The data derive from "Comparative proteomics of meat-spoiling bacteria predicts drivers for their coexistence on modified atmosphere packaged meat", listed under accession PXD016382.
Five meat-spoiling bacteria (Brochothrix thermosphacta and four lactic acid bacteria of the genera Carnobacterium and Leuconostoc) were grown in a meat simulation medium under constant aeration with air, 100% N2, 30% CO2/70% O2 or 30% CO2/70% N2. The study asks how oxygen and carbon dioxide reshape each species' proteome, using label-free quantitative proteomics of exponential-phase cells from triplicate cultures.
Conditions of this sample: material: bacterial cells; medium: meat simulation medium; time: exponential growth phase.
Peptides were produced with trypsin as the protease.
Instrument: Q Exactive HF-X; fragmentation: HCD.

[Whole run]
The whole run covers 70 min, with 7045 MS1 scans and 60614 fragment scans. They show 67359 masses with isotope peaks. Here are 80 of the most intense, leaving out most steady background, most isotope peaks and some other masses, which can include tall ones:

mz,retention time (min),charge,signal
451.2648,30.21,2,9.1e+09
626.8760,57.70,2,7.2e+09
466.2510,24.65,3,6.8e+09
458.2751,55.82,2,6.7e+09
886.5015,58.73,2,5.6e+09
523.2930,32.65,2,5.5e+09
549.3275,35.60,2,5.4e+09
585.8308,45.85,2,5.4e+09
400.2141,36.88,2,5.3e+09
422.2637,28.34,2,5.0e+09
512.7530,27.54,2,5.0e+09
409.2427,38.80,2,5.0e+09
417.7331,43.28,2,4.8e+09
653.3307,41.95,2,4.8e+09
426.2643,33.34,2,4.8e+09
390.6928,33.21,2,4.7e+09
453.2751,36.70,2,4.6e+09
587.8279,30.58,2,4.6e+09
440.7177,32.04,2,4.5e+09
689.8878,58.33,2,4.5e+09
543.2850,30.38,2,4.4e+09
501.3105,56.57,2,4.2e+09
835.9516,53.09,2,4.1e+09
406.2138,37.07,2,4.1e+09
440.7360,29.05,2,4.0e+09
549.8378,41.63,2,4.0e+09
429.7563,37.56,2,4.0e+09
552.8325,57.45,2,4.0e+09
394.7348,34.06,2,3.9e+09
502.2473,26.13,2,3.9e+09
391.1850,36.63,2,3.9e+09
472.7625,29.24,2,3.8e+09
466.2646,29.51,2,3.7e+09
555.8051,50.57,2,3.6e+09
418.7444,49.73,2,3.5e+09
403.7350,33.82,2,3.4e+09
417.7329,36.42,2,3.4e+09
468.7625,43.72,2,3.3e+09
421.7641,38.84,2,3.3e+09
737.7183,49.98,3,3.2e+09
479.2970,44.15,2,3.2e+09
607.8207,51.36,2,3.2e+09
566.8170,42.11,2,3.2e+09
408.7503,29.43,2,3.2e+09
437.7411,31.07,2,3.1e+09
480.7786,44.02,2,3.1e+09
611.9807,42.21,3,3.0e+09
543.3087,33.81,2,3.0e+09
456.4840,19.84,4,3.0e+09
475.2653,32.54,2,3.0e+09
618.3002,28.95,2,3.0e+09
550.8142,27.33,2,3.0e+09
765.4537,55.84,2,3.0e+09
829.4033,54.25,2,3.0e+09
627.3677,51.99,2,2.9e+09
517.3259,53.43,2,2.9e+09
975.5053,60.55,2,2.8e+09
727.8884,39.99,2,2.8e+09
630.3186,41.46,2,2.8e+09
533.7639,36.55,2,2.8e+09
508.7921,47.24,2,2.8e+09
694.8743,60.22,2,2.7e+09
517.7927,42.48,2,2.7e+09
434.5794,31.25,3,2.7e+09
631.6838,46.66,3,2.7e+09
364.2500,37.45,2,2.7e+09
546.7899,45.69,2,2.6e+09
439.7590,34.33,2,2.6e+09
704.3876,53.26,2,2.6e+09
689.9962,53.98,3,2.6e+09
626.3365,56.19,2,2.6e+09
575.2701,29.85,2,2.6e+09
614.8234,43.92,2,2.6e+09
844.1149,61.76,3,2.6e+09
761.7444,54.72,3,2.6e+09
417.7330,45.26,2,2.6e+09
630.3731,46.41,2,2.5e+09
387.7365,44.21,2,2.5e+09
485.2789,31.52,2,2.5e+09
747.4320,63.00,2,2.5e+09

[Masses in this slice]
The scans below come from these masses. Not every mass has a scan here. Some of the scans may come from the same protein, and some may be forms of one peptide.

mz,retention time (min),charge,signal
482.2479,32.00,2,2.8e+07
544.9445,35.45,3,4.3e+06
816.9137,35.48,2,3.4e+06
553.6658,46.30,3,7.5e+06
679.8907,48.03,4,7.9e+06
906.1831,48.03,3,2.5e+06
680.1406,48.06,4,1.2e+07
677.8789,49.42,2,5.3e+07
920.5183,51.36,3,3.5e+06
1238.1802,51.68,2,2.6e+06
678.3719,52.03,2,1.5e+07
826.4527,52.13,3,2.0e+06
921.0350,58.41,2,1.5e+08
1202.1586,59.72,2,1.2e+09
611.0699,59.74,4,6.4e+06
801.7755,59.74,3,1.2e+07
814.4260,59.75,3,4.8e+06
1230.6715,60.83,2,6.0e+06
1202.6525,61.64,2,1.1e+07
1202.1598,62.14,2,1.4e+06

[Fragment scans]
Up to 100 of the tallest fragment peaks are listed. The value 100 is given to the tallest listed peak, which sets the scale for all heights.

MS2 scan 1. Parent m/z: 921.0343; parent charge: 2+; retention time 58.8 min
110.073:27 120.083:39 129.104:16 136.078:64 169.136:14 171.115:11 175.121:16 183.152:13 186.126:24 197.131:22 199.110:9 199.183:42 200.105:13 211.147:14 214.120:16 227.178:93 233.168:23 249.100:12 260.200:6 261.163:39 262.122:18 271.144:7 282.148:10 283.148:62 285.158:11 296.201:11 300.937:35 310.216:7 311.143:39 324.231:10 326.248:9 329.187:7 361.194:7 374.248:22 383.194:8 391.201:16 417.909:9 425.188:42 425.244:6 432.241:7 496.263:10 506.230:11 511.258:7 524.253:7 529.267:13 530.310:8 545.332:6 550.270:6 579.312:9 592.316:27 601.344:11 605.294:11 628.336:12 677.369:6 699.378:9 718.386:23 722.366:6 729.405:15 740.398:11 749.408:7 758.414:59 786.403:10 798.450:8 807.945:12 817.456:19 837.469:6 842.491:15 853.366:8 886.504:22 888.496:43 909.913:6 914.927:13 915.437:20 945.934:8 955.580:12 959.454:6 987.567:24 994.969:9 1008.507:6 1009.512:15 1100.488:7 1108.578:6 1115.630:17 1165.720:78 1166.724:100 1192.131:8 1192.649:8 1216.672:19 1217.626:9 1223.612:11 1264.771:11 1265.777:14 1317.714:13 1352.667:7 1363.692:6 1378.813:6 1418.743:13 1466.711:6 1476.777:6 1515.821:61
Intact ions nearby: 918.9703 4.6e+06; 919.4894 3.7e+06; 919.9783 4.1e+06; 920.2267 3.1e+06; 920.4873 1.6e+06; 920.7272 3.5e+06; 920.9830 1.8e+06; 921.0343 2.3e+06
Fragment matches:
| m/z | ion |
|---|---|
| 175.121 | y1 +R |
| 391.201 | y3 +TD |
| 506.230 | y4 +D |
| 605.294 | y5 +V |
| 718.386 | y6 +L |
| 817.456 | y7 +V |
| 888.496 | y8 +A |
| 987.567 | y9 +V |
| 1115.630 | y10 +Q |
| 1216.672 | y11 +T |
| 1317.714 | y12 +T |
| 1418.743 | y13 +T |
| 1515.821 | y14 +P |
| 758.414 | y14^2+ |
| 807.945 | y15^2+ +V |
| 227.178 | b2 +LL |
| 326.248 | b3 +V |
| 749.408 | y14-H2O^2+ |
| 837.469 | b8-NH3 |
| 199.183 | a2 |
| 310.216 | internal LVP |
| 329.187 | internal TQV |
| 529.267 | internal PTTTQ |
| 628.336 | internal PTTTQV |
Matches:
#1 LLVPTTTQVAVLVDTDR 0.99
Protein: Nucleoside hydrolase (C122C_0865, A0A9Q3XT77)

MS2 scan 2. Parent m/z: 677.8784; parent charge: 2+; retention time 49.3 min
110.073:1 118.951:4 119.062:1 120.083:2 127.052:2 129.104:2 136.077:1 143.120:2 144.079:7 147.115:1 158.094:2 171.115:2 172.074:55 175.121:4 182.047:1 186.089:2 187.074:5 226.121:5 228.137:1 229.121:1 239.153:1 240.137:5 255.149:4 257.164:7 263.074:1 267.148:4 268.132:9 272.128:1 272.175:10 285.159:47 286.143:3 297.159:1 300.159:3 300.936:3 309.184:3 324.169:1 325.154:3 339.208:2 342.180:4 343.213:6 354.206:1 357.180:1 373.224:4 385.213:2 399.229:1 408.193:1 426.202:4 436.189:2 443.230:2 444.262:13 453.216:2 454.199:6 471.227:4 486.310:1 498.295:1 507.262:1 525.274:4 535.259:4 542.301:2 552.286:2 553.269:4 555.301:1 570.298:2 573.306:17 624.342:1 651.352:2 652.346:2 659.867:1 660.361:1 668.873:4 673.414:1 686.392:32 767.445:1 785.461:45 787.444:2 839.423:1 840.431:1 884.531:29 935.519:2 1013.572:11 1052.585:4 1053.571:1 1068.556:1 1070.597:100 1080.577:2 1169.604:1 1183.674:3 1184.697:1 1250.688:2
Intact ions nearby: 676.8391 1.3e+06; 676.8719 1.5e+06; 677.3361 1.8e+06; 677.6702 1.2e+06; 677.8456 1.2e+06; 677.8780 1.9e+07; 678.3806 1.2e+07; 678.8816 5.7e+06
Fragment matches:
| m/z | ion |
|---|---|
| 175.121 | y1 +R |
| 272.175 | y2 +P |
| 343.213 | y3 +A |
| 444.262 | y4 +T |
| 573.306 | y5 +E |
| 686.392 | y6 +L |
| 785.461 | y7 +V |
| 884.531 | y8 +V |
| 1013.572 | y9 +E |
| 1070.597 | y10 +G |
| 1183.674 | y11 +I |
| 172.074 | b2 +NG |
| 285.159 | b3 +I |
| 342.180 | b4 +G |
| 471.227 | b5 +E |
| 570.298 | b6 +V |
| 158.094 | y1-NH3 |
| 255.149 | y2-NH3 |
| 555.301 | y5-H2O |
| 767.445 | y7-H2O |
| 1052.585 | y10-H2O |
| 1053.571 | y10-NH3 |
| 267.148 | b3-H2O |
| 268.132 | b3-NH3 |
| 324.169 | b4-H2O |
| 325.154 | b4-NH3 |
| 453.216 | b5-H2O |
| 454.199 | b5-NH3 |
| 552.286 | b6-H2O |
| 553.269 | b6-NH3 |
| 651.352 | b7-H2O |
| 144.079 | a2 |
| 257.164 | a3 |
| 443.230 | a5 |
| 542.301 | a6 |
| 668.873 | parent-H2O^2+ |
| 143.120 | internal GI-CO |
| 171.115 | internal GI |
| 187.074 | internal GE |
| 228.137 | internal GIG |
| 229.121 | internal EV |
| 286.143 | internal GEV |
| 300.159 | internal IGE |
| 357.180 | internal GIGE |
| 385.213 | internal GEVV |
| 399.229 | internal IGEV |
Matches:
#1 NGIGEVVLETAPR 0.99
Protein: Nucleoside hydrolase (C122C_0865, A0A9Q3XT77)

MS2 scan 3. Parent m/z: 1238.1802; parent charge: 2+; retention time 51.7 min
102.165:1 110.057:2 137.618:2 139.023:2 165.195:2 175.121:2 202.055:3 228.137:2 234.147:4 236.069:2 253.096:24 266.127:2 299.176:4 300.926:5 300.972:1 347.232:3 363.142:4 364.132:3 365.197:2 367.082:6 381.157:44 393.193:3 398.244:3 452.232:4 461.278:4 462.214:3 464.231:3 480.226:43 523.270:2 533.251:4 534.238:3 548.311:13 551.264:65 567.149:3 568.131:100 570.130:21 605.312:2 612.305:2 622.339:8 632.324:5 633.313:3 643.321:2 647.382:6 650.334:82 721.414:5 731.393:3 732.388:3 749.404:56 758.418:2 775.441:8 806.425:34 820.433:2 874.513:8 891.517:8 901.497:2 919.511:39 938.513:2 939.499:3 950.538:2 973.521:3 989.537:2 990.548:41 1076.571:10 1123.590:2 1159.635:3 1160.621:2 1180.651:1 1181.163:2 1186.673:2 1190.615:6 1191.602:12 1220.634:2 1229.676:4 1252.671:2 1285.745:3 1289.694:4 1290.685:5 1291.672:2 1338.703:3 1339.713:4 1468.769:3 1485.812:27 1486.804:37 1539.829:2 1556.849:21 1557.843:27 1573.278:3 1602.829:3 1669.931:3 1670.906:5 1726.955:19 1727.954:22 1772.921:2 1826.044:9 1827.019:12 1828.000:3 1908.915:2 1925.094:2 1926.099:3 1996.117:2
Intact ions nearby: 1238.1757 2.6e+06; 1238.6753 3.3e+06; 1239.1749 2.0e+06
Fragment matches:
| m/z | ion |
|---|---|
| 234.147 | y2 +SK |
| 347.232 | y3 +I |
| 461.278 | y4 +N |
| 548.311 | y5 +S |
| 647.382 | y6 +V |
| 775.441 | y7 +Q |
| 874.513 | y8 +V |
| 989.537 | y9 +D |
| 1076.571 | y10 +S |
| 1190.615 | y11 +N |
| 1289.694 | y12 +V |
| 1485.812 | y14 +PV |
| 1556.849 | y15 +A |
| 1669.931 | y16 +I |
| 1726.955 | y17 +G |
| 1925.094 | y19 +VV |
| 1996.117 | y20 +A |
| 253.096 | b2 +DH |
| 381.157 | b3 +Q |
| 480.226 | b4 +V |
| 551.264 | b5 +A |
| 650.334 | b6 +V |
| 749.404 | b7 +V |
| 806.425 | b8 +G |
| 919.511 | b9 +I |
| 990.548 | b10 +A |
| 1186.673 | b12 +PV |
| 1285.745 | b13 +V |
| 758.418 | y7-NH3 |
| 1539.829 | y15-NH3 |
| 363.142 | b3-H2O |
| 364.132 | b3-NH3 |
| 462.214 | b4-H2O |
| 533.251 | b5-H2O |
| 534.238 | b5-NH3 |
| 632.324 | b6-H2O |
| 633.313 | b6-NH3 |
| 731.393 | b7-H2O |
| 901.497 | b9-H2O |
| 973.521 | b10-NH3 |
| 452.232 | a4 |
| 523.270 | a5 |
| 622.339 | a6 |
| 891.517 | a9 |
| 1229.676 | parent-NH3^2+ |
| 228.137 | internal QV |
| 266.127 | internal HQ |
| 299.176 | internal QVA |
| 365.197 | internal HQV |
| 398.244 | internal QVAV |
| 612.305 | internal PVVNSD |
| 1486.804 | y14 iso1 |
| 1557.843 | y15 iso1 |
| 1727.954 | y17 iso1 |
| 1926.099 | y19 iso1 |
Matches:
#1 DHQVAVVGIAPVVNSDVQVSNISK 0.99
Protein: Phosphate-binding protein (C122C_0470, A0A9Q3SWW7)

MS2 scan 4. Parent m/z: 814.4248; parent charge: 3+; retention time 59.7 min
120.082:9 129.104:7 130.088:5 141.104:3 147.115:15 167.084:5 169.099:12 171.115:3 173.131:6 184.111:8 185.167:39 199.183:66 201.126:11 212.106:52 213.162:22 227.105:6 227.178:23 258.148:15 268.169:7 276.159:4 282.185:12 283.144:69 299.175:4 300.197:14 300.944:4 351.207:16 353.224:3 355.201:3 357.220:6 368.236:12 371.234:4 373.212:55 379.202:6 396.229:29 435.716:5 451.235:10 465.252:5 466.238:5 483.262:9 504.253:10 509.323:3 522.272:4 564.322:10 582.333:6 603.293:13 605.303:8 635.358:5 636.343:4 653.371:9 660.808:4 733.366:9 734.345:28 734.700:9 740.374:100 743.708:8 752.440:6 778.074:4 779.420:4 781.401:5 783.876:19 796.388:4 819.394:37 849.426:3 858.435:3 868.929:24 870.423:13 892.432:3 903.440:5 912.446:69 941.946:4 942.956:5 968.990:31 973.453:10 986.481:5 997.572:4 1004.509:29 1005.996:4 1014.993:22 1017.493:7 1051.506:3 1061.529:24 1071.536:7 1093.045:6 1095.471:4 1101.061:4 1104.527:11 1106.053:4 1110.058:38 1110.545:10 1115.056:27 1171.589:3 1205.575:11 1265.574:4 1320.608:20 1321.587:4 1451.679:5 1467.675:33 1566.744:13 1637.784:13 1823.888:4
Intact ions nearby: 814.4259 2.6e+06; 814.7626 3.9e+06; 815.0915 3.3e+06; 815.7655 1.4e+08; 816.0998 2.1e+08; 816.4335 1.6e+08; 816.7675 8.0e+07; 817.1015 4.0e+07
Fragment matches:
| m/z | ion |
|---|---|
| 147.115 | y1 +K |
| 276.159 | y2 +E |
| 796.388 | y7 |
| 892.432 | y16^2+ |
| 942.956 | y17^2+ +T |
| 986.481 | y18^2+ +S |
| 1014.993 | y19^2+ +G |
| 1071.536 | y20^2+ +L |
| 1115.056 | y21^2+ +S |
| 743.708 | y21^3+ |
| 1171.589 | y22^2+ +L |
| 781.401 | y22^3+ |
| 213.162 | b2 +VL |
| 300.197 | b3 +S |
| 129.104 | y1-H2O |
| 130.088 | y1-NH3 |
| 258.148 | y2-H2O |
| 1005.996 | y19-H2O^2+ |
| 1106.053 | y21-H2O^2+ |
| 282.185 | b3-H2O |
| 185.167 | a2 |
| 120.082 | imm F |
Matches:
#1 VLSLGSTALQPLAEQVGTSFQEK plus a calcium ion in place of two protons (+37.947 Da), site not determined 0.40
Protein: Phosphate-binding protein (C122C_0470, A0A9Q3SWW7), if the peptide is right

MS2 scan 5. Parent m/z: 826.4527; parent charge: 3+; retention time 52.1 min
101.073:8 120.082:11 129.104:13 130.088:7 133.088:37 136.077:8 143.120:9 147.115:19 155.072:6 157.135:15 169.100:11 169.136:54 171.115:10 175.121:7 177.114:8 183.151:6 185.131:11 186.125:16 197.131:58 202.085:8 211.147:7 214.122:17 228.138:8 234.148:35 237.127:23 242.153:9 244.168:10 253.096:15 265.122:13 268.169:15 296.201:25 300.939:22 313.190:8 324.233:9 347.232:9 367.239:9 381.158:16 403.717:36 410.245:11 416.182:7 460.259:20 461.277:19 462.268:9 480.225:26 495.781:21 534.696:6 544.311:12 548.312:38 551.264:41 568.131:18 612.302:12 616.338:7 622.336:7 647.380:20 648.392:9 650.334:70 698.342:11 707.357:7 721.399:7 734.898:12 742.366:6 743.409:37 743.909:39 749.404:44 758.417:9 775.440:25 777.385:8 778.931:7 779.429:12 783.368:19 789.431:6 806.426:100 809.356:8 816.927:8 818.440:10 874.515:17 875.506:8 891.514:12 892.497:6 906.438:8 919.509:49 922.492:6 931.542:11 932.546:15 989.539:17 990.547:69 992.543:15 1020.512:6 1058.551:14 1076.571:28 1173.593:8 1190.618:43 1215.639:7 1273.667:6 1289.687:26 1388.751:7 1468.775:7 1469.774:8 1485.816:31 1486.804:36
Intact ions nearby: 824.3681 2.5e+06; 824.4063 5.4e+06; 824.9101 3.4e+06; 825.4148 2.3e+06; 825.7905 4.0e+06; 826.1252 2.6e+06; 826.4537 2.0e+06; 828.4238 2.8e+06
Fragment matches:
| m/z | ion |
|---|---|
| 147.115 | y1 +K |
| 234.148 | y2 +S |
| 347.232 | y3 +I |
| 461.277 | y4 +N |
| 548.312 | y5 +S |
| 647.380 | y6 +V |
| 775.440 | y7 +Q |
| 874.515 | y8 +V |
| 989.539 | y9 +D |
| 1076.571 | y10 +S |
| 1190.618 | y11 +N |
| 1289.687 | y12 +V |
| 1388.751 | y13 +V |
| 1485.816 | y14 +P |
| 743.409 | y14^2+ |
| 778.931 | y15^2+ +A |
| 253.096 | b2 +DH |
| 381.158 | b3 +Q |
| 480.225 | b4 +V |
| 551.264 | b5 +A |
| 650.334 | b6 +V |
| 749.404 | b7 +V |
| 806.426 | b8 +G |
| 403.717 | b8^2+ |
| 919.509 | b9 +I |
| 460.259 | b9^2+ |
| 990.547 | b10 +A |
| 495.781 | b10^2+ |
| 544.311 | b11^2+ +P |
| 743.909 | b15^2+ |
| 129.104 | y1-H2O |
| 130.088 | y1-NH3 |
| 758.417 | y7-NH3 |
| 1058.551 | y10-H2O |
| 1173.593 | y11-NH3 |
| 1468.775 | y14-NH3 |
| 622.336 | a6 |
| 891.514 | a9 |
| 143.120 | internal VA-CO |
| 157.135 | internal IA-CO |
| 169.100 | internal AP |
| 169.136 | internal PV-CO |
| 171.115 | internal VA |
| 185.131 | internal IA |
| 186.125 | internal VN-CO |
| 197.131 | internal PV |
| 202.085 | internal NS |
| 214.122 | internal VN |
| 228.138 | internal QV |
| 242.153 | internal GIA |
| 268.169 | internal APV |
| 296.201 | internal PVV |
| 313.190 | internal VVN |
| 367.239 | internal APVV |
| 410.245 | internal PVVN |
| 416.182 | internal VNSD |
| 612.302 | internal PVVNSD |
| 101.073 | imm Q |
| 779.429 | y15^2+ iso1 |
| 1469.774 | y14-NH3 iso1 |
Matches:
#1 DHQVAVVGIAPVVNSDVQVSNISK selected as M+2 0.99
Protein: Phosphate-binding protein (C122C_0470, A0A9Q3SWW7)

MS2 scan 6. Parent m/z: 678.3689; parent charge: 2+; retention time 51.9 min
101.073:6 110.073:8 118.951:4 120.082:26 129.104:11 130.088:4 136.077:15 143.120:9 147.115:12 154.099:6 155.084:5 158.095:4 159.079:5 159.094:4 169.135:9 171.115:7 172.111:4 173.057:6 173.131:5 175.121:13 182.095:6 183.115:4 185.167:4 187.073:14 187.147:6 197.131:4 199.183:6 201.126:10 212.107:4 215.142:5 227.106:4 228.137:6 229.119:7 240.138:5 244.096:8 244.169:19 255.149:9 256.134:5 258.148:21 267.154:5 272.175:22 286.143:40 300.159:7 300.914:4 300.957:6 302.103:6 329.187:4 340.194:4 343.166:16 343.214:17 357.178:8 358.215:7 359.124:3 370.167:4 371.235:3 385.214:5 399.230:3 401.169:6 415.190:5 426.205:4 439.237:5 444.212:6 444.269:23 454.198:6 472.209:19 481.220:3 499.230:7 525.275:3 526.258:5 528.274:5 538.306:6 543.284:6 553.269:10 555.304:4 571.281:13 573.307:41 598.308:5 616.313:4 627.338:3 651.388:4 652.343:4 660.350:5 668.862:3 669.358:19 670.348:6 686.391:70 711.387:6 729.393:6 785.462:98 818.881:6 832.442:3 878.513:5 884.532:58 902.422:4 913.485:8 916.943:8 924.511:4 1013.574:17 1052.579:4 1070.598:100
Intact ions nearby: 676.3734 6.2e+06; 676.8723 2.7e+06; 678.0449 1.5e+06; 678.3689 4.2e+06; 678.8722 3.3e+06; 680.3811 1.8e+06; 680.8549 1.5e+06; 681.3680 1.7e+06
Relative to scan 2, this peptide measures about 0.98 Da heavier. Recurring here: scan 2's y2, y3, y5, y6, y7, y8, y9 and y10. Shifted by that mass: that scan's b2 to 173.057, b3 to 286.143, b4 to 343.166, b5 to 472.209, b6 to 571.281.
Fragment matches:
| m/z | ion |
|---|---|
| 175.121 | y1 +R |
| 272.175 | y2 +P |
| 343.214 | y3 +A |
| 573.307 | y5 +ET |
| 686.391 | y6 +L |
| 785.462 | y7 +V |
| 884.532 | y8 +V |
| 1013.574 | y9 +E |
| 1070.598 | y10 +G |
| 173.057 | b2 +N[Deamidated]G |
| 286.143 | b3 +I |
| 343.166 | b4 +G |
| 472.209 | b5 +E |
| 571.281 | b6 +V |
| 670.348 | b7 +V |
| 158.095 | y1-NH3 |
| 255.149 | y2-NH3 |
| 1052.579 | y10-H2O |
| 454.198 | b5-H2O |
| 553.269 | b6-H2O |
| 652.343 | b7-H2O |
| 258.148 | a3 |
| 444.212 | a5 |
| 543.284 | a6 |
| 143.120 | internal GI-CO |
| 159.079 | internal GE-CO |
| 171.115 | internal GI |
| 187.073 | internal GE |
| 201.126 | internal EV-CO |
| 228.137 | internal GIG |
| 229.119 | internal EV |
| 300.159 | internal IGE |
| 385.214 | internal GEVV |
| 399.230 | internal IGEV |
Matches:
#1 N[Deamidated]GIGEVVLETAPR 0.99
Protein: Nucleoside hydrolase (C122C_0865, A0A9Q3XT77)

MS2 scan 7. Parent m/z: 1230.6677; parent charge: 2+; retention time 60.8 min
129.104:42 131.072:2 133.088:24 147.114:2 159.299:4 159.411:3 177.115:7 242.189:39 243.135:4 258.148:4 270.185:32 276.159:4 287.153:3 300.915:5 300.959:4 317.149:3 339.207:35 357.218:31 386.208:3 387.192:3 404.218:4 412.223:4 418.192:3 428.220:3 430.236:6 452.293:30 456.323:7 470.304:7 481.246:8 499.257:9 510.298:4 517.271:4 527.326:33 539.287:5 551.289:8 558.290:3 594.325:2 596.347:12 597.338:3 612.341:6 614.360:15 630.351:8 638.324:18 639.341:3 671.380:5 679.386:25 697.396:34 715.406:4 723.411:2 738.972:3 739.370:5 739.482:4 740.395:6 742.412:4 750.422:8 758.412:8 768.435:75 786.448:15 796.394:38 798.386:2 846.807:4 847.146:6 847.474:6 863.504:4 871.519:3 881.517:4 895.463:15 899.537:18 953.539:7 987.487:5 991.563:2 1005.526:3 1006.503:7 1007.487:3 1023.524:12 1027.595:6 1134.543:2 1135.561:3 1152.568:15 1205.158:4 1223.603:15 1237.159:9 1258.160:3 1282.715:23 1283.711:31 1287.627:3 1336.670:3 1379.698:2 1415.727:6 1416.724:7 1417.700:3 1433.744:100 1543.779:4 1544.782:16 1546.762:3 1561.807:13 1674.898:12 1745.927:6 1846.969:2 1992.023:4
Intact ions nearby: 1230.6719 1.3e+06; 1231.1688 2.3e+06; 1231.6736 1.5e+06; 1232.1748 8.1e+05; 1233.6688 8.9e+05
Fragment matches:
| m/z | ion |
|---|---|
| 147.114 | y1 +K |
| 276.159 | y2 +E |
| 404.218 | y3 +Q |
| 551.289 | y4 +F |
| 638.324 | y5 +S |
| 739.370 | y6 +T |
| 796.394 | y7 +G |
| 895.463 | y8 +V |
| 1023.524 | y9 +Q |
| 1152.568 | y10 +E |
| 1223.603 | y11 +A |
| 1433.744 | y13 +PL |
| 1561.807 | y14 +Q |
| 1674.898 | y15 +L |
| 1745.927 | y16 +A |
| 1846.969 | y17 +T |
| 270.185 | b2 +[Carbamidomethyl]-VL |
| 357.218 | b3 +S |
| 470.304 | b4 +L |
| 527.326 | b5 +G |
| 614.360 | b6 +S |
| 715.406 | b7 +T |
| 786.448 | b8 +A |
| 899.537 | b9 +L |
| 1027.595 | b10 +Q |
| 258.148 | y2-H2O |
| 386.208 | y3-H2O |
| 387.192 | y3-NH3 |
| 1006.503 | y9-NH3 |
| 1415.727 | y13-H2O |
| 1416.724 | y13-NH3 |
| 1543.779 | y14-H2O |
| 1544.782 | y14-NH3 |
| 339.207 | b3-H2O |
| 452.293 | b4-H2O |
| 596.347 | b6-H2O |
| 697.396 | b7-H2O |
| 768.435 | b8-H2O |
| 881.517 | b9-H2O |
| 129.104 | a1 |
| 242.189 | a2 |
| 317.149 | internal GSTA |
| 428.220 | internal AEQV |
| 539.287 | internal PLAEQ |
Matches:
#1 [Carbamidomethyl]-VLSLGSTALQPLAEQVGTSFQEK 0.75
Protein: Phosphate-binding protein (C122C_0470, A0A9Q3SWW7), if the peptide is right

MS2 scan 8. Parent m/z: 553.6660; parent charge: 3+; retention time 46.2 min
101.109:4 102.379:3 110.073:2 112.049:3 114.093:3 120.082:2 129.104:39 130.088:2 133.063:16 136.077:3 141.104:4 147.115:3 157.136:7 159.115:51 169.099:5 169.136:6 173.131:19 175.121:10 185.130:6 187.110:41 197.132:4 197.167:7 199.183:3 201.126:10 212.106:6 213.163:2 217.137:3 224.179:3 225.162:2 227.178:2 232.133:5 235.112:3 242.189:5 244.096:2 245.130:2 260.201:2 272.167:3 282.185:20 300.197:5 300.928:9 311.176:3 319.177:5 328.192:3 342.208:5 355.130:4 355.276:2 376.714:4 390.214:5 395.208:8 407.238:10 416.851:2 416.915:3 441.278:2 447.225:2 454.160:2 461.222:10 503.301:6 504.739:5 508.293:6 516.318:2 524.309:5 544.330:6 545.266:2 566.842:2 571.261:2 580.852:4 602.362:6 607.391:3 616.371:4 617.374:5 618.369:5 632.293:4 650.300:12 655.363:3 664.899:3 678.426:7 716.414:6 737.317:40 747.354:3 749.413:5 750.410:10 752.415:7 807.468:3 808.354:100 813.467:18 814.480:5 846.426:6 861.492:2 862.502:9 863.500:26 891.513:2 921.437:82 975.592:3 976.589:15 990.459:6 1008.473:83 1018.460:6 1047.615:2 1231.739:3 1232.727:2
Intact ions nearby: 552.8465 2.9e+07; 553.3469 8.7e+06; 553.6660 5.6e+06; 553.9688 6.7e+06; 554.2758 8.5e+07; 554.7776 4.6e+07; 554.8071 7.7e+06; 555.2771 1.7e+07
Fragment matches:
| m/z | ion |
|---|---|
| 133.063 | y1 +N |
| 232.133 | y2 +V |
| 242.189 | b2 +LK |
| 891.513 | b8 |
| 1047.615 | b10 +VG |
| 524.309 | b10^2+ |
| 580.852 | b11^2+ +I |
| 1231.739 | b12 +A |
| 616.371 | b12^2+ |
| 664.899 | b13^2+ +P |
| 224.179 | b2-H2O |
| 225.162 | b2-NH3 |
| 101.109 | imm K |
| 110.073 | imm H |
Matches:
#1 LKDHQVAVVGIAPVVN 0.65
Protein: Phosphate-binding protein (C122C_0470, A0A9Q3SWW7), if the peptide is right

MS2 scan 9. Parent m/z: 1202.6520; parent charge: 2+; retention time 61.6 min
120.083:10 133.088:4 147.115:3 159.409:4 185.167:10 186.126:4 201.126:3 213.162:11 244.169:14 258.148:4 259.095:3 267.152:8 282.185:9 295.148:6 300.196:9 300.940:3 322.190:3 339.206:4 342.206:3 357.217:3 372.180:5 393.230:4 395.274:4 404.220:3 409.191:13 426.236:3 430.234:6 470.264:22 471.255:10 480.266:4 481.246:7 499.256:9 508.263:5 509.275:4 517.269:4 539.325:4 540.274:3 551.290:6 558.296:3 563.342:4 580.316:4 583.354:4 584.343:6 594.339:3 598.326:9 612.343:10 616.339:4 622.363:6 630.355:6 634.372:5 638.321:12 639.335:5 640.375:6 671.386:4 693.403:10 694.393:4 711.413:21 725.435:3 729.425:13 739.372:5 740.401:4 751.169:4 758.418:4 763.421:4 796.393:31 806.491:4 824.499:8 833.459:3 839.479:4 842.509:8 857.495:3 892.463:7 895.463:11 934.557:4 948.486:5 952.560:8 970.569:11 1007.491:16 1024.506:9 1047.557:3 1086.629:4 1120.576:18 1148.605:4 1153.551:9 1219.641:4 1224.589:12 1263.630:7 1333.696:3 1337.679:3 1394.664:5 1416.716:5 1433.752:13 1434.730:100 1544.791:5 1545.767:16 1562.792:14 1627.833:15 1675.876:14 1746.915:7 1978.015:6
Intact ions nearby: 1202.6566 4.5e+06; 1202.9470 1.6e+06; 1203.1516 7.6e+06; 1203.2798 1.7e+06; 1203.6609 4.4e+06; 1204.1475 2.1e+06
Fragment matches:
| m/z | ion |
|---|---|
| 147.115 | y1 +K |
| 404.220 | y3 +QE |
| 551.290 | y4 +F |
| 638.321 | y5 +S |
| 739.372 | y6 +T |
| 796.393 | y7 +G |
| 895.463 | y8 +V |
| 1024.506 | y9 +Q[Deamidated] |
| 1153.551 | y10 +E |
| 1224.589 | y11 +A |
| 1337.679 | y12 +L |
| 1434.730 | y13 +P |
| 1562.792 | y14 +Q |
| 1675.876 | y15 +L |
| 1746.915 | y16 +A |
| 213.162 | b2 +VL |
| 300.196 | b3 +S |
| 729.425 | b8 |
| 842.509 | b9 +L |
| 970.569 | b10 +Q |
| 258.148 | y2-H2O |
| 1416.716 | y13-H2O |
| 1544.791 | y14-H2O |
| 1545.767 | y14-NH3 |
| 282.185 | b3-H2O |
| 395.274 | b4-H2O |
| 539.325 | b6-H2O |
| 640.375 | b7-H2O |
| 711.413 | b8-H2O |
| 824.499 | b9-H2O |
| 952.560 | b10-H2O |
| 185.167 | a2 |
| 201.126 | internal LS |
| 259.095 | internal EQ[Deamidated] |
| 339.206 | internal LQP |
| 540.274 | internal PLAEQ[Deamidated] |
| 120.083 | imm F |
Matches:
#1 VLSLGSTALQPLAEQ[Deamidated]VGTSFQEK 0.99
Protein: Phosphate-binding protein (C122C_0470, A0A9Q3SWW7)

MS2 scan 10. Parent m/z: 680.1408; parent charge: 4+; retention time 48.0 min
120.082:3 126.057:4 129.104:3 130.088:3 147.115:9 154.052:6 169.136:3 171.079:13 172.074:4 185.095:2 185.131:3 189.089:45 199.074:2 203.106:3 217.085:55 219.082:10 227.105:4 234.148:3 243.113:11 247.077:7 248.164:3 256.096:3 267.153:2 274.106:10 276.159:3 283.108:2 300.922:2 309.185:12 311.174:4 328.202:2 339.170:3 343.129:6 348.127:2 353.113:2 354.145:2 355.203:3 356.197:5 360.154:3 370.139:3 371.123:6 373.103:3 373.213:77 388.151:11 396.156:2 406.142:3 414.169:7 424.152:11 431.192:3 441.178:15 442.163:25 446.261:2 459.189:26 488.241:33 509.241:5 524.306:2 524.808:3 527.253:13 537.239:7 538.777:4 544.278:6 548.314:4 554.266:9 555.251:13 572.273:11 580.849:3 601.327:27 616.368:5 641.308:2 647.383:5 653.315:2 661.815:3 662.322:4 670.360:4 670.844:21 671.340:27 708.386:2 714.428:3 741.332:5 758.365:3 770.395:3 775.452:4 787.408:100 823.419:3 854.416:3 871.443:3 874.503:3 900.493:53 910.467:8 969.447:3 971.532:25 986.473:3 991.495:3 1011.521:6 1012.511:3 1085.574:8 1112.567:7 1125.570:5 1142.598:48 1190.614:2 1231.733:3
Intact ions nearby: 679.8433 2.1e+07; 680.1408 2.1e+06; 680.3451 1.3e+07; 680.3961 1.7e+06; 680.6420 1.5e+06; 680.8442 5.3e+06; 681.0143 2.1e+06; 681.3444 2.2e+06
Fragment matches:
| m/z | ion |
|---|---|
| 147.115 | y1 +K |
| 234.148 | y2 +S |
| 548.314 | y5 +SNI |
| 647.383 | y6 +V |
| 775.452 | y7 +Q |
| 874.503 | y8 +V |
| 1190.614 | y11 +NSD |
| 446.261 | b8^2+ |
| 524.306 | b10^2+ +VG |
| 580.849 | b11^2+ +I |
| 1231.733 | b12 +A |
| 616.368 | b12^2+ |
| 714.428 | b14^2+ +PV |
| 129.104 | y1-H2O |
| 130.088 | y1-NH3 |
| 971.532 | y9-H2O |
| 524.808 | b10^2+ iso1 |
Matches:
#1 LKDHQVAVVGIAPVVNSDVQVSNISK selected as M+1 0.90
Protein: Phosphate-binding protein (C122C_0470, A0A9Q3SWW7)

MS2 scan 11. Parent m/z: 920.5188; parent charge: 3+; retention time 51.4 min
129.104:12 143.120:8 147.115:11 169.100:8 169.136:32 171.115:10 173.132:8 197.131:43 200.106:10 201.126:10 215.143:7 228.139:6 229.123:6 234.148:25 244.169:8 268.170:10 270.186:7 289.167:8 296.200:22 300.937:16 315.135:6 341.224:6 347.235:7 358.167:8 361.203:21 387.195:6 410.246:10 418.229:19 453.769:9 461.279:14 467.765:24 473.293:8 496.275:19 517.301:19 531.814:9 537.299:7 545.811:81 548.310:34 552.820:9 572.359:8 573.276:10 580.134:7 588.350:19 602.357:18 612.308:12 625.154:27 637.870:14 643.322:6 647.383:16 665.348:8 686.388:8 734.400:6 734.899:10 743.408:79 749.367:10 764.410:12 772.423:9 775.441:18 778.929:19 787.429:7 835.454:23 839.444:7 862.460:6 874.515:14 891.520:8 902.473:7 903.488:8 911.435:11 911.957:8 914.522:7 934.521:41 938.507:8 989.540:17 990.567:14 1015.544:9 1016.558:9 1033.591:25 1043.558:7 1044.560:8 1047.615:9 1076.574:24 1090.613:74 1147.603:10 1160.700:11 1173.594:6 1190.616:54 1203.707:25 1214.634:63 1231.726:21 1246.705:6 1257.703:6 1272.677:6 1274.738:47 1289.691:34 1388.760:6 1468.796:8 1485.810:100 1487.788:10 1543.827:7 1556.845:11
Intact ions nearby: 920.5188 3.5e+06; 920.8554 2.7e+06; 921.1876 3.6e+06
Against scan 3, this peptide measures about 284.19 Da heavier. Shared peaks include that scan's y7, y8, y9, y10, y11, y12, y14 and y15. Shifted by that mass: scan 3's b3 to 665.348 (b5 here), b4 to 764.410 (b6 here), b5 to 835.454 (b7 here), b6 to 934.521 (b8 here), b7 to 1033.591 (b9 here).
Fragment matches:
| m/z | ion |
|---|---|
| 147.115 | y1 +K |
| 234.148 | y2 +S |
| 347.235 | y3 +I |
| 461.279 | y4 +N |
| 548.310 | y5 +S |
| 647.383 | y6 +V |
| 775.441 | y7 +Q |
| 874.515 | y8 +V |
| 989.540 | y9 +D |
| 1076.574 | y10 +S |
| 1190.616 | y11 +N |
| 1289.691 | y12 +V |
| 1388.760 | y13 +V |
| 1485.810 | y14 +P |
| 743.408 | y14^2+ |
| 1556.845 | y15 +A |
| 778.929 | y15^2+ |
| 665.348 | b5 |
| 764.410 | b6 +V |
| 835.454 | b7 +A |
| 418.229 | b7^2+ |
| 934.521 | b8 +V |
| 467.765 | b8^2+ |
| 1033.591 | b9 +V |
| 517.301 | b9^2+ |
| 1090.613 | b10 +G |
| 545.811 | b10^2+ |
| 1203.707 | b11 +I |
| 602.357 | b11^2+ |
| 1274.738 | b12 +A |
| 637.870 | b12^2+ |
| 1173.594 | y11-NH3 |
| 1468.796 | y14-NH3 |
| 734.400 | y14-H2O^2+ |
| 734.899 | y14-NH3^2+ |
| 268.170 | b2-NH3 |
| 1016.558 | b9-NH3 |
| 537.299 | b10-NH3^2+ |
| 1257.703 | b12-NH3 |
| 129.104 | a1 |
| 914.522 | parent-H2O^3+ |
| 143.120 | internal VA-CO |
| 169.100 | internal AP |
| 169.136 | internal PV-CO |
| 171.115 | internal VA |
| 173.132 | internal IS-CO |
| 197.131 | internal PV |
| 201.126 | internal IS |
| 228.139 | internal QV |
| 270.186 | internal VAV |
| 296.200 | internal PVV |
| 341.224 | internal VGIA |
| 410.246 | internal PVVN |
| 612.308 | internal PVVNSD |
Matches:
#1 [Carbamyl]-LKDHQVAVVGIAPVVNSDVQVSNISK 0.85
Protein: Phosphate-binding protein (C122C_0470, A0A9Q3SWW7)

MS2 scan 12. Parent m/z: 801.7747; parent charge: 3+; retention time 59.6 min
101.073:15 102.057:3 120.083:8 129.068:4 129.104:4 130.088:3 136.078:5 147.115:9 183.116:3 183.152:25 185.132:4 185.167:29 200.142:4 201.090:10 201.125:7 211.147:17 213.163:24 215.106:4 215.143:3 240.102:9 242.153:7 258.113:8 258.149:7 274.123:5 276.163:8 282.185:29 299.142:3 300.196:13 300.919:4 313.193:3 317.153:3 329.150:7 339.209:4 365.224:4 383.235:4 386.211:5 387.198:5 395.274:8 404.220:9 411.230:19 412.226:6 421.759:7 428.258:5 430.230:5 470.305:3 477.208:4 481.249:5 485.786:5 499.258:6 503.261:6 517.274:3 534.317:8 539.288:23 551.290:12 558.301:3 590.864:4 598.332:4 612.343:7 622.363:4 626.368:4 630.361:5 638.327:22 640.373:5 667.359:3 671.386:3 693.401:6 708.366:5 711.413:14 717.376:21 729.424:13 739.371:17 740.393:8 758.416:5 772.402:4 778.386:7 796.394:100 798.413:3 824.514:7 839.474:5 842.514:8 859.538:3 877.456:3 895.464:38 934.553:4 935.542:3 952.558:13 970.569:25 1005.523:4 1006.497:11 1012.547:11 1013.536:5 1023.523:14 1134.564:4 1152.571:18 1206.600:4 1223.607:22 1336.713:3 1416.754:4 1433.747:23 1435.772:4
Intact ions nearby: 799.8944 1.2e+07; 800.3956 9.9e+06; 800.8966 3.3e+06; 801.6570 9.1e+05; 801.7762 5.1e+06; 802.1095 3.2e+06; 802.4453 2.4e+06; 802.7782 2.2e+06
Compared with scan 9, the neutral mass is about 0.99 Da lighter. Shared peaks include scan 9's b10, y1, y3, y4, y5, y6, y7 and y8. Moved by the same mass: scan 9's y9 to 1023.523, y10 to 1152.571, y11 to 1223.607, y13 to 1433.747.
Fragment matches:
| m/z | ion |
|---|---|
| 147.115 | y1 +K |
| 404.220 | y3 +QE |
| 551.290 | y4 +F |
| 638.327 | y5 +S |
| 739.371 | y6 +T |
| 796.394 | y7 +G |
| 895.464 | y8 +V |
| 1023.523 | y9 +Q |
| 1152.571 | y10 +E |
| 1223.607 | y11 +A |
| 1433.747 | y13 +PL |
| 717.376 | y13^2+ |
| 213.163 | b2 +VL |
| 300.196 | b3 +S |
| 470.305 | b5 +LG |
| 729.424 | b8 +STA |
| 842.514 | b9 +L |
| 970.569 | b10 +Q |
| 129.104 | y1-H2O |
| 130.088 | y1-NH3 |
| 258.149 | y2-H2O |
| 386.211 | y3-H2O |
| 778.386 | y7-H2O |
| 877.456 | y8-H2O |
| 1005.523 | y9-H2O |
| 1006.497 | y9-NH3 |
| 503.261 | y9-H2O^2+ |
| 1134.564 | y10-H2O |
| 708.366 | y13-H2O^2+ |
| 772.402 | y14-H2O^2+ |
| 282.185 | b3-H2O |
| 395.274 | b4-H2O |
| 640.373 | b7-H2O |
| 711.413 | b8-H2O |
| 952.558 | b10-H2O |
| 185.167 | a2 |
| 183.116 | internal LS-H2O |
| 183.152 | internal PL-CO |
| 185.132 | internal AL |
| 201.090 | internal AE |
| 201.125 | internal LS |
| 211.147 | internal PL |
| 240.102 | internal EQ-H2O |
| 242.153 | internal LQ |
| 258.113 | internal EQ |
| 313.193 | internal ALQ |
| 317.153 | internal GSTA |
| 329.150 | internal AEQ |
| 339.209 | internal LQP |
| 411.230 | internal PLAE |
| 539.288 | internal PLAEQ |
| 101.073 | imm Q |
| 102.057 | imm E |
| 120.083 | imm F |
Matches:
#1 VLSLGSTALQPLAEQVGTSFQEK 0.99
Protein: Phosphate-binding protein (C122C_0470, A0A9Q3SWW7)

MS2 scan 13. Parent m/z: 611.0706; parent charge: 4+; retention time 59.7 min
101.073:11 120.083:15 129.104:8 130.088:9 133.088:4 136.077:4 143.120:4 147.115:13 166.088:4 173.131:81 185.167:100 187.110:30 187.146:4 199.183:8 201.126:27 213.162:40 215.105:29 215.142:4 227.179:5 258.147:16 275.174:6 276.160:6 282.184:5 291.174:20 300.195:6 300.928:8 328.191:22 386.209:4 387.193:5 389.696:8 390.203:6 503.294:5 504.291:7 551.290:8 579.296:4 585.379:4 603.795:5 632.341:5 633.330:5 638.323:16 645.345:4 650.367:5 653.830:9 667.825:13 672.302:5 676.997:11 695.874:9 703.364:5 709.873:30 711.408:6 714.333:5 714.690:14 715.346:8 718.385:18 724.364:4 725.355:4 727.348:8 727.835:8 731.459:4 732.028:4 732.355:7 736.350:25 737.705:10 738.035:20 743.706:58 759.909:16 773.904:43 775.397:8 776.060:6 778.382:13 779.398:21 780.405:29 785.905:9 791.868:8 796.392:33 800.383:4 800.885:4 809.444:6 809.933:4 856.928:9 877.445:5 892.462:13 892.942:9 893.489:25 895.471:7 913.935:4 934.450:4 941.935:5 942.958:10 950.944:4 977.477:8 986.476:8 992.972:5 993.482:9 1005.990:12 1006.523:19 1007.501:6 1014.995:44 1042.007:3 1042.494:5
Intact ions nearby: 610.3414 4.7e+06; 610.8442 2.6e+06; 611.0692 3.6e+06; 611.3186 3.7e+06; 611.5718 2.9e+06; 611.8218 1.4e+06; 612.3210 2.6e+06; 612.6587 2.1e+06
Against scan 12, the neutral mass is about 37.95 Da heavier. Recurring here: scan 12's b2, b3, y1, y4, y5, y7 and y8. Moved by the same mass, divided by the ion's charge: that scan's y13^2+ to 736.350.
Fragment matches:
| m/z | ion |
|---|---|
| 147.115 | y1 +K |
| 276.160 | y2 +E |
| 551.290 | y4 +FQ |
| 638.323 | y5 +S |
| 796.392 | y7 +GT |
| 895.471 | y8 +V |
| 736.350 | y13^2+ |
| 800.383 | y14^2+ +Q |
| 856.928 | y15^2+ +L |
| 942.958 | y17^2+ +TA |
| 986.476 | y18^2+ +S |
| 1014.995 | y19^2+ +G |
| 213.162 | b2 +VL |
| 300.195 | b3 +S |
| 129.104 | y1-H2O |
| 130.088 | y1-NH3 |
| 258.147 | y2-H2O |
| 386.209 | y3-H2O |
| 387.193 | y3-NH3 |
| 778.382 | y7-H2O |
| 389.696 | y7-H2O^2+ |
| 877.445 | y8-H2O |
| 727.348 | y13-H2O^2+ |
| 727.835 | y13-NH3^2+ |
| 791.868 | y14-NH3^2+ |
| 934.450 | y17-NH3^2+ |
| 977.477 | y18-H2O^2+ |
| 1005.990 | y19-H2O^2+ |
| 282.184 | b3-H2O |
| 711.408 | b8-H2O |
| 185.167 | a2 |
| 101.073 | imm Q |
| 120.083 | imm F |
| 800.885 | y14^2+ iso1 |
Matches:
#1 VLSLGSTALQPLAEQVGTSFQEK + a calcium ion in place of two protons (+37.947 Da) (site open) 0.90
Protein: Phosphate-binding protein (C122C_0470, A0A9Q3SWW7)

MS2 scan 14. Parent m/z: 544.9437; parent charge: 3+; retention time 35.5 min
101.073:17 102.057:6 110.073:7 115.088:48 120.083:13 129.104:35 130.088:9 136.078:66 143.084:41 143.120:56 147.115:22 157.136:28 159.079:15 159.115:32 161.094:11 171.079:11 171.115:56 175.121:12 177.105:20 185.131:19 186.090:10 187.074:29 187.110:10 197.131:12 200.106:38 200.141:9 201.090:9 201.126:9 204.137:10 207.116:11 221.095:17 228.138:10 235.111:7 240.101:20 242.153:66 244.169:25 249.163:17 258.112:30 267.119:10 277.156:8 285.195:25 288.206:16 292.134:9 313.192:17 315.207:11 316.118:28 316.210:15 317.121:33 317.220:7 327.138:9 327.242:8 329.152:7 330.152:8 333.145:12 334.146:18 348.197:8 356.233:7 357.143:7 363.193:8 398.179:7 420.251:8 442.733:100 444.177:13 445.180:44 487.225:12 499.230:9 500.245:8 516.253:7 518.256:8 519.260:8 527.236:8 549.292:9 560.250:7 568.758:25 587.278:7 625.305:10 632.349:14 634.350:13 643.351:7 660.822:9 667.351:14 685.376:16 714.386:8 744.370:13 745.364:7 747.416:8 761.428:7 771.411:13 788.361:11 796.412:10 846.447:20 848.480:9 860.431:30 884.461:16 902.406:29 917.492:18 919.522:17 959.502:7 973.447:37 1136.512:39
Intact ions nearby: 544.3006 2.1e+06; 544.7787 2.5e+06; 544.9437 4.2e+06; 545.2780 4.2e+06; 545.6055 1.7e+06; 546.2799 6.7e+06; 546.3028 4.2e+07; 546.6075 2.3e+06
Fragment matches:
| m/z | ion |
|---|---|
| 147.115 | y1 +K |
| 363.193 | y3 +TD |
| 788.361 | y7 |
| 902.406 | y8 +N |
| 973.447 | y9 +A |
| 487.225 | y9^2+ |
| 1136.512 | y10 +Y |
| 568.758 | y10^2+ |
| 625.305 | y11^2+ +I |
| 660.822 | y12^2+ +A |
| 143.084 | b2 +AA |
| 200.106 | b3 +G |
| 313.192 | b4 +L |
| 129.104 | y1-H2O |
| 130.088 | y1-NH3 |
| 560.250 | y10-NH3^2+ |
| 115.088 | a2 |
| 285.195 | a4 |
| 242.153 | internal AGL |
| 348.197 | internal AIY |
| 110.073 | imm H |
| 136.078 | imm Y |
Matches:
#1 AAGLAIYANSNSHTDK 0.99
Protein: Phosphate-binding protein (C122C_0470, A0A9Q3SWW7)

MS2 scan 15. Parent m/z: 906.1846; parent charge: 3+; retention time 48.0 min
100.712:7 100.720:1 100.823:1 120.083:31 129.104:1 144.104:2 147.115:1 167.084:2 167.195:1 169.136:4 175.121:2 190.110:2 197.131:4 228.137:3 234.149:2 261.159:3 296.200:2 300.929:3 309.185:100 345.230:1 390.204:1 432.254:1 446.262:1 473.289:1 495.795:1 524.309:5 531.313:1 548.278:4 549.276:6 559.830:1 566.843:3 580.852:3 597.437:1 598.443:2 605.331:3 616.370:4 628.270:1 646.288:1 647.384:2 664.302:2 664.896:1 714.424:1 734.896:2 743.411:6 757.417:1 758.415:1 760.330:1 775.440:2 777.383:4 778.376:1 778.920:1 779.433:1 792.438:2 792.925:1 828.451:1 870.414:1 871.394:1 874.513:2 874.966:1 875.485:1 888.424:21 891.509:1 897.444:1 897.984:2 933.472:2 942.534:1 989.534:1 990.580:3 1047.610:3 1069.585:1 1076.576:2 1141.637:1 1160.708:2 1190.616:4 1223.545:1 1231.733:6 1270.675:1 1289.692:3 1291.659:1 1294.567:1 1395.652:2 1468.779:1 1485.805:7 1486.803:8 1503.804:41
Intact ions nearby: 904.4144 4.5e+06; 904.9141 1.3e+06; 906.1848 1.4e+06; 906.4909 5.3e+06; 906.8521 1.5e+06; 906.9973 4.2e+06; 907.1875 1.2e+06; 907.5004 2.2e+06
Compared with scan 11, the neutral mass is about 43.00 Da lighter. Recurring here: scan 11's y8, y9, y10, y11, y12, y14, y14^2+ and y15^2+. Moved by the same mass, divided by the ion's charge: that scan's b7 to 792.438, b8 to 891.509, b8^2+ to 446.262, b9 to 990.580, b9^2+ to 495.795.
Fragment matches:
| m/z | ion |
|---|---|
| 147.115 | y1 +K |
| 234.149 | y2 +S |
| 647.384 | y6 |
| 775.440 | y7 +Q |
| 874.513 | y8 +V |
| 989.534 | y9 +D |
| 1076.576 | y10 +S |
| 1190.616 | y11 +N |
| 1289.692 | y12 +V |
| 1485.805 | y14 +PV |
| 743.411 | y14^2+ |
| 778.920 | y15^2+ +A |
| 792.438 | b7 |
| 891.509 | b8 +V |
| 446.262 | b8^2+ |
| 990.580 | b9 +V |
| 495.795 | b9^2+ |
| 1047.610 | b10 +G |
| 524.309 | b10^2+ |
| 1160.708 | b11 +I |
| 580.852 | b11^2+ |
| 1231.733 | b12 +A |
| 616.370 | b12^2+ |
| 664.896 | b13^2+ +P |
| 714.424 | b14^2+ +V |
| 129.104 | y1-H2O |
| 758.415 | y7-NH3 |
| 1468.779 | y14-NH3 |
| 734.896 | y14-NH3^2+ |
| 1486.803 | y14 iso1 |
Matches:
#1 LKDHQVAVVGIAPVVNSDVQVSNISK 0.99
Protein: Phosphate-binding protein (C122C_0470, A0A9Q3SWW7)

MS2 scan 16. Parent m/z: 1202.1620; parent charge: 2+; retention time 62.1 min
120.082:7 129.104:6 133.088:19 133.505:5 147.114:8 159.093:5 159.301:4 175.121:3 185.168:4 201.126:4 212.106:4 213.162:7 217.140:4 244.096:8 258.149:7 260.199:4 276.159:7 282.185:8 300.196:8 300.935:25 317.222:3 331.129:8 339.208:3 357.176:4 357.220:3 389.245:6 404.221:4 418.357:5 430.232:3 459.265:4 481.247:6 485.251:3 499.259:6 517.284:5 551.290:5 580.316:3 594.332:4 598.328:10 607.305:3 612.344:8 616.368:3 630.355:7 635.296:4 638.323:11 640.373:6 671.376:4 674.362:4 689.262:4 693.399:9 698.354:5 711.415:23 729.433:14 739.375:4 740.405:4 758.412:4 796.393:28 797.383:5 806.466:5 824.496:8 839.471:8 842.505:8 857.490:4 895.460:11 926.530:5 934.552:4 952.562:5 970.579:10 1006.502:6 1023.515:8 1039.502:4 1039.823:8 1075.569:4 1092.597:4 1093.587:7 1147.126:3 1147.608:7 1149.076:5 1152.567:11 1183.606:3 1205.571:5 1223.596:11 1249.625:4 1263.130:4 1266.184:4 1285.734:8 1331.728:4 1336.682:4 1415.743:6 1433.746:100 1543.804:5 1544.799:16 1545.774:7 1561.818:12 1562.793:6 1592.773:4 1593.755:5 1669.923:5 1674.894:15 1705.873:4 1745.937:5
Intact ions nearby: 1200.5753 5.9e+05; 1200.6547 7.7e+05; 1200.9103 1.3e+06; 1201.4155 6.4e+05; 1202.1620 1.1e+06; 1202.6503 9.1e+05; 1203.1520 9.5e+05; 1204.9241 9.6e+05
Same neutral mass as scan 12, in a different charge state, but 2 min later. Recurring here: scan 12's y5, y6, y7, y8, y9, y10, y11 and y13.
Fragment matches:
| m/z | ion |
|---|---|
| 147.114 | y1 +K |
| 276.159 | y2 +E |
| 404.221 | y3 +Q |
| 551.290 | y4 +F |
| 638.323 | y5 +S |
| 739.375 | y6 +T |
| 796.393 | y7 +G |
| 895.460 | y8 +V |
| 1023.515 | y9 +Q |
| 1152.567 | y10 +E |
| 1223.596 | y11 +A |
| 1336.682 | y12 +L |
| 1433.746 | y13 +P |
| 1561.818 | y14 +Q |
| 1674.894 | y15 +L |
| 1745.937 | y16 +A |
| 213.162 | b2 +VL |
| 300.196 | b3 +S |
| 729.433 | b8 |
| 842.505 | b9 +L |
| 970.579 | b10 +Q |
| 129.104 | y1-H2O |
| 258.149 | y2-H2O |
| 1006.502 | y9-NH3 |
| 1415.743 | y13-H2O |
| 1543.804 | y14-H2O |
| 1544.799 | y14-NH3 |
| 282.185 | b3-H2O |
| 640.373 | b7-H2O |
| 711.415 | b8-H2O |
| 824.496 | b9-H2O |
| 952.562 | b10-H2O |
| 185.168 | a2 |
| 201.126 | internal LS |
| 339.208 | internal LQP |
| 120.082 | imm F |
Matches:
#1 VLSLGSTALQPLAEQVGTSFQEK 0.99
Protein: Phosphate-binding protein (C122C_0470, A0A9Q3SWW7)

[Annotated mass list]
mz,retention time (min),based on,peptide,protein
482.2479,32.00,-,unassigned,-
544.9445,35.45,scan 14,AAGLAIYANSNSHTDK,Phosphate-binding protein (A0A9Q3SWW7)
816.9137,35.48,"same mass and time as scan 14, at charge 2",AAGLAIYANSNSHTDK,Phosphate-binding protein (A0A9Q3SWW7)
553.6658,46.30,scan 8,LKDHQVAVVGIAPVVN (uncertain),"Phosphate-binding protein (A0A9Q3SWW7), if the peptide is right"
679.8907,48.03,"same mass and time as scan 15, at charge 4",LKDHQVAVVGIAPVVNSDVQVSNISK,Phosphate-binding protein (A0A9Q3SWW7)
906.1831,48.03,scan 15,LKDHQVAVVGIAPVVNSDVQVSNISK,Phosphate-binding protein (A0A9Q3SWW7)
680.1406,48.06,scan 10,LKDHQVAVVGIAPVVNSDVQVSNISK selected as M+1,Phosphate-binding protein (A0A9Q3SWW7)
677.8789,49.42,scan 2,NGIGEVVLETAPR,Nucleoside hydrolase (A0A9Q3XT77)
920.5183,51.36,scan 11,[Carbamyl]-LKDHQVAVVGIAPVVNSDVQVSNISK,Phosphate-binding protein (A0A9Q3SWW7)
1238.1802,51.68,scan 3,DHQVAVVGIAPVVNSDVQVSNISK,Phosphate-binding protein (A0A9Q3SWW7)
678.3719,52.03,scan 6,N[Deamidated]GIGEVVLETAPR,Nucleoside hydrolase (A0A9Q3XT77)
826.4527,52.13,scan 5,DHQVAVVGIAPVVNSDVQVSNISK selected as M+2,Phosphate-binding protein (A0A9Q3SWW7)
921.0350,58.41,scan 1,LLVPTTTQVAVLVDTDR,Nucleoside hydrolase (A0A9Q3XT77)
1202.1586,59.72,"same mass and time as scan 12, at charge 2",VLSLGSTALQPLAEQVGTSFQEK,Phosphate-binding protein (A0A9Q3SWW7)
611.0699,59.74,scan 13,"VLSLGSTALQPLAEQVGTSFQEK, carrying a calcium ion in place of two protons (+37.947 Da) at an undetermined site",Phosphate-binding protein (A0A9Q3SWW7)
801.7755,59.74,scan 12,VLSLGSTALQPLAEQVGTSFQEK,Phosphate-binding protein (A0A9Q3SWW7)
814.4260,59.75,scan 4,VLSLGSTALQPLAEQVGTSFQEK with a calcium ion in place of two protons (+37.947 Da) (unlocalised) (only a guess),"Phosphate-binding protein (A0A9Q3SWW7), if the peptide is right"
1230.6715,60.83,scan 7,[Carbamidomethyl]-VLSLGSTALQPLAEQVGTSFQEK (uncertain),"Phosphate-binding protein (A0A9Q3SWW7), if the peptide is right"
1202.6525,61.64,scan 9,VLSLGSTALQPLAEQ[Deamidated]VGTSFQEK,Phosphate-binding protein (A0A9Q3SWW7)
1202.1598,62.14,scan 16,VLSLGSTALQPLAEQVGTSFQEK,Phosphate-binding protein (A0A9Q3SWW7)

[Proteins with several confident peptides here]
- Scans 1, 2 and 6: 2 peptides of Nucleoside hydrolase (C122C_0865, A0A9Q3XT77). These scans cover residues 90-102 and 288-304 of its 319 residues.
- Scans 3, 5, 9, 10, 11, 12, 13, 14, 15 and 16: 4 peptides of Phosphate-binding protein (C122C_0470, A0A9Q3SWW7). These scans cover residues 16-31, 45-67 and 112-137 of its 301 residues. Scans 4, 7 and 8 may belong here too.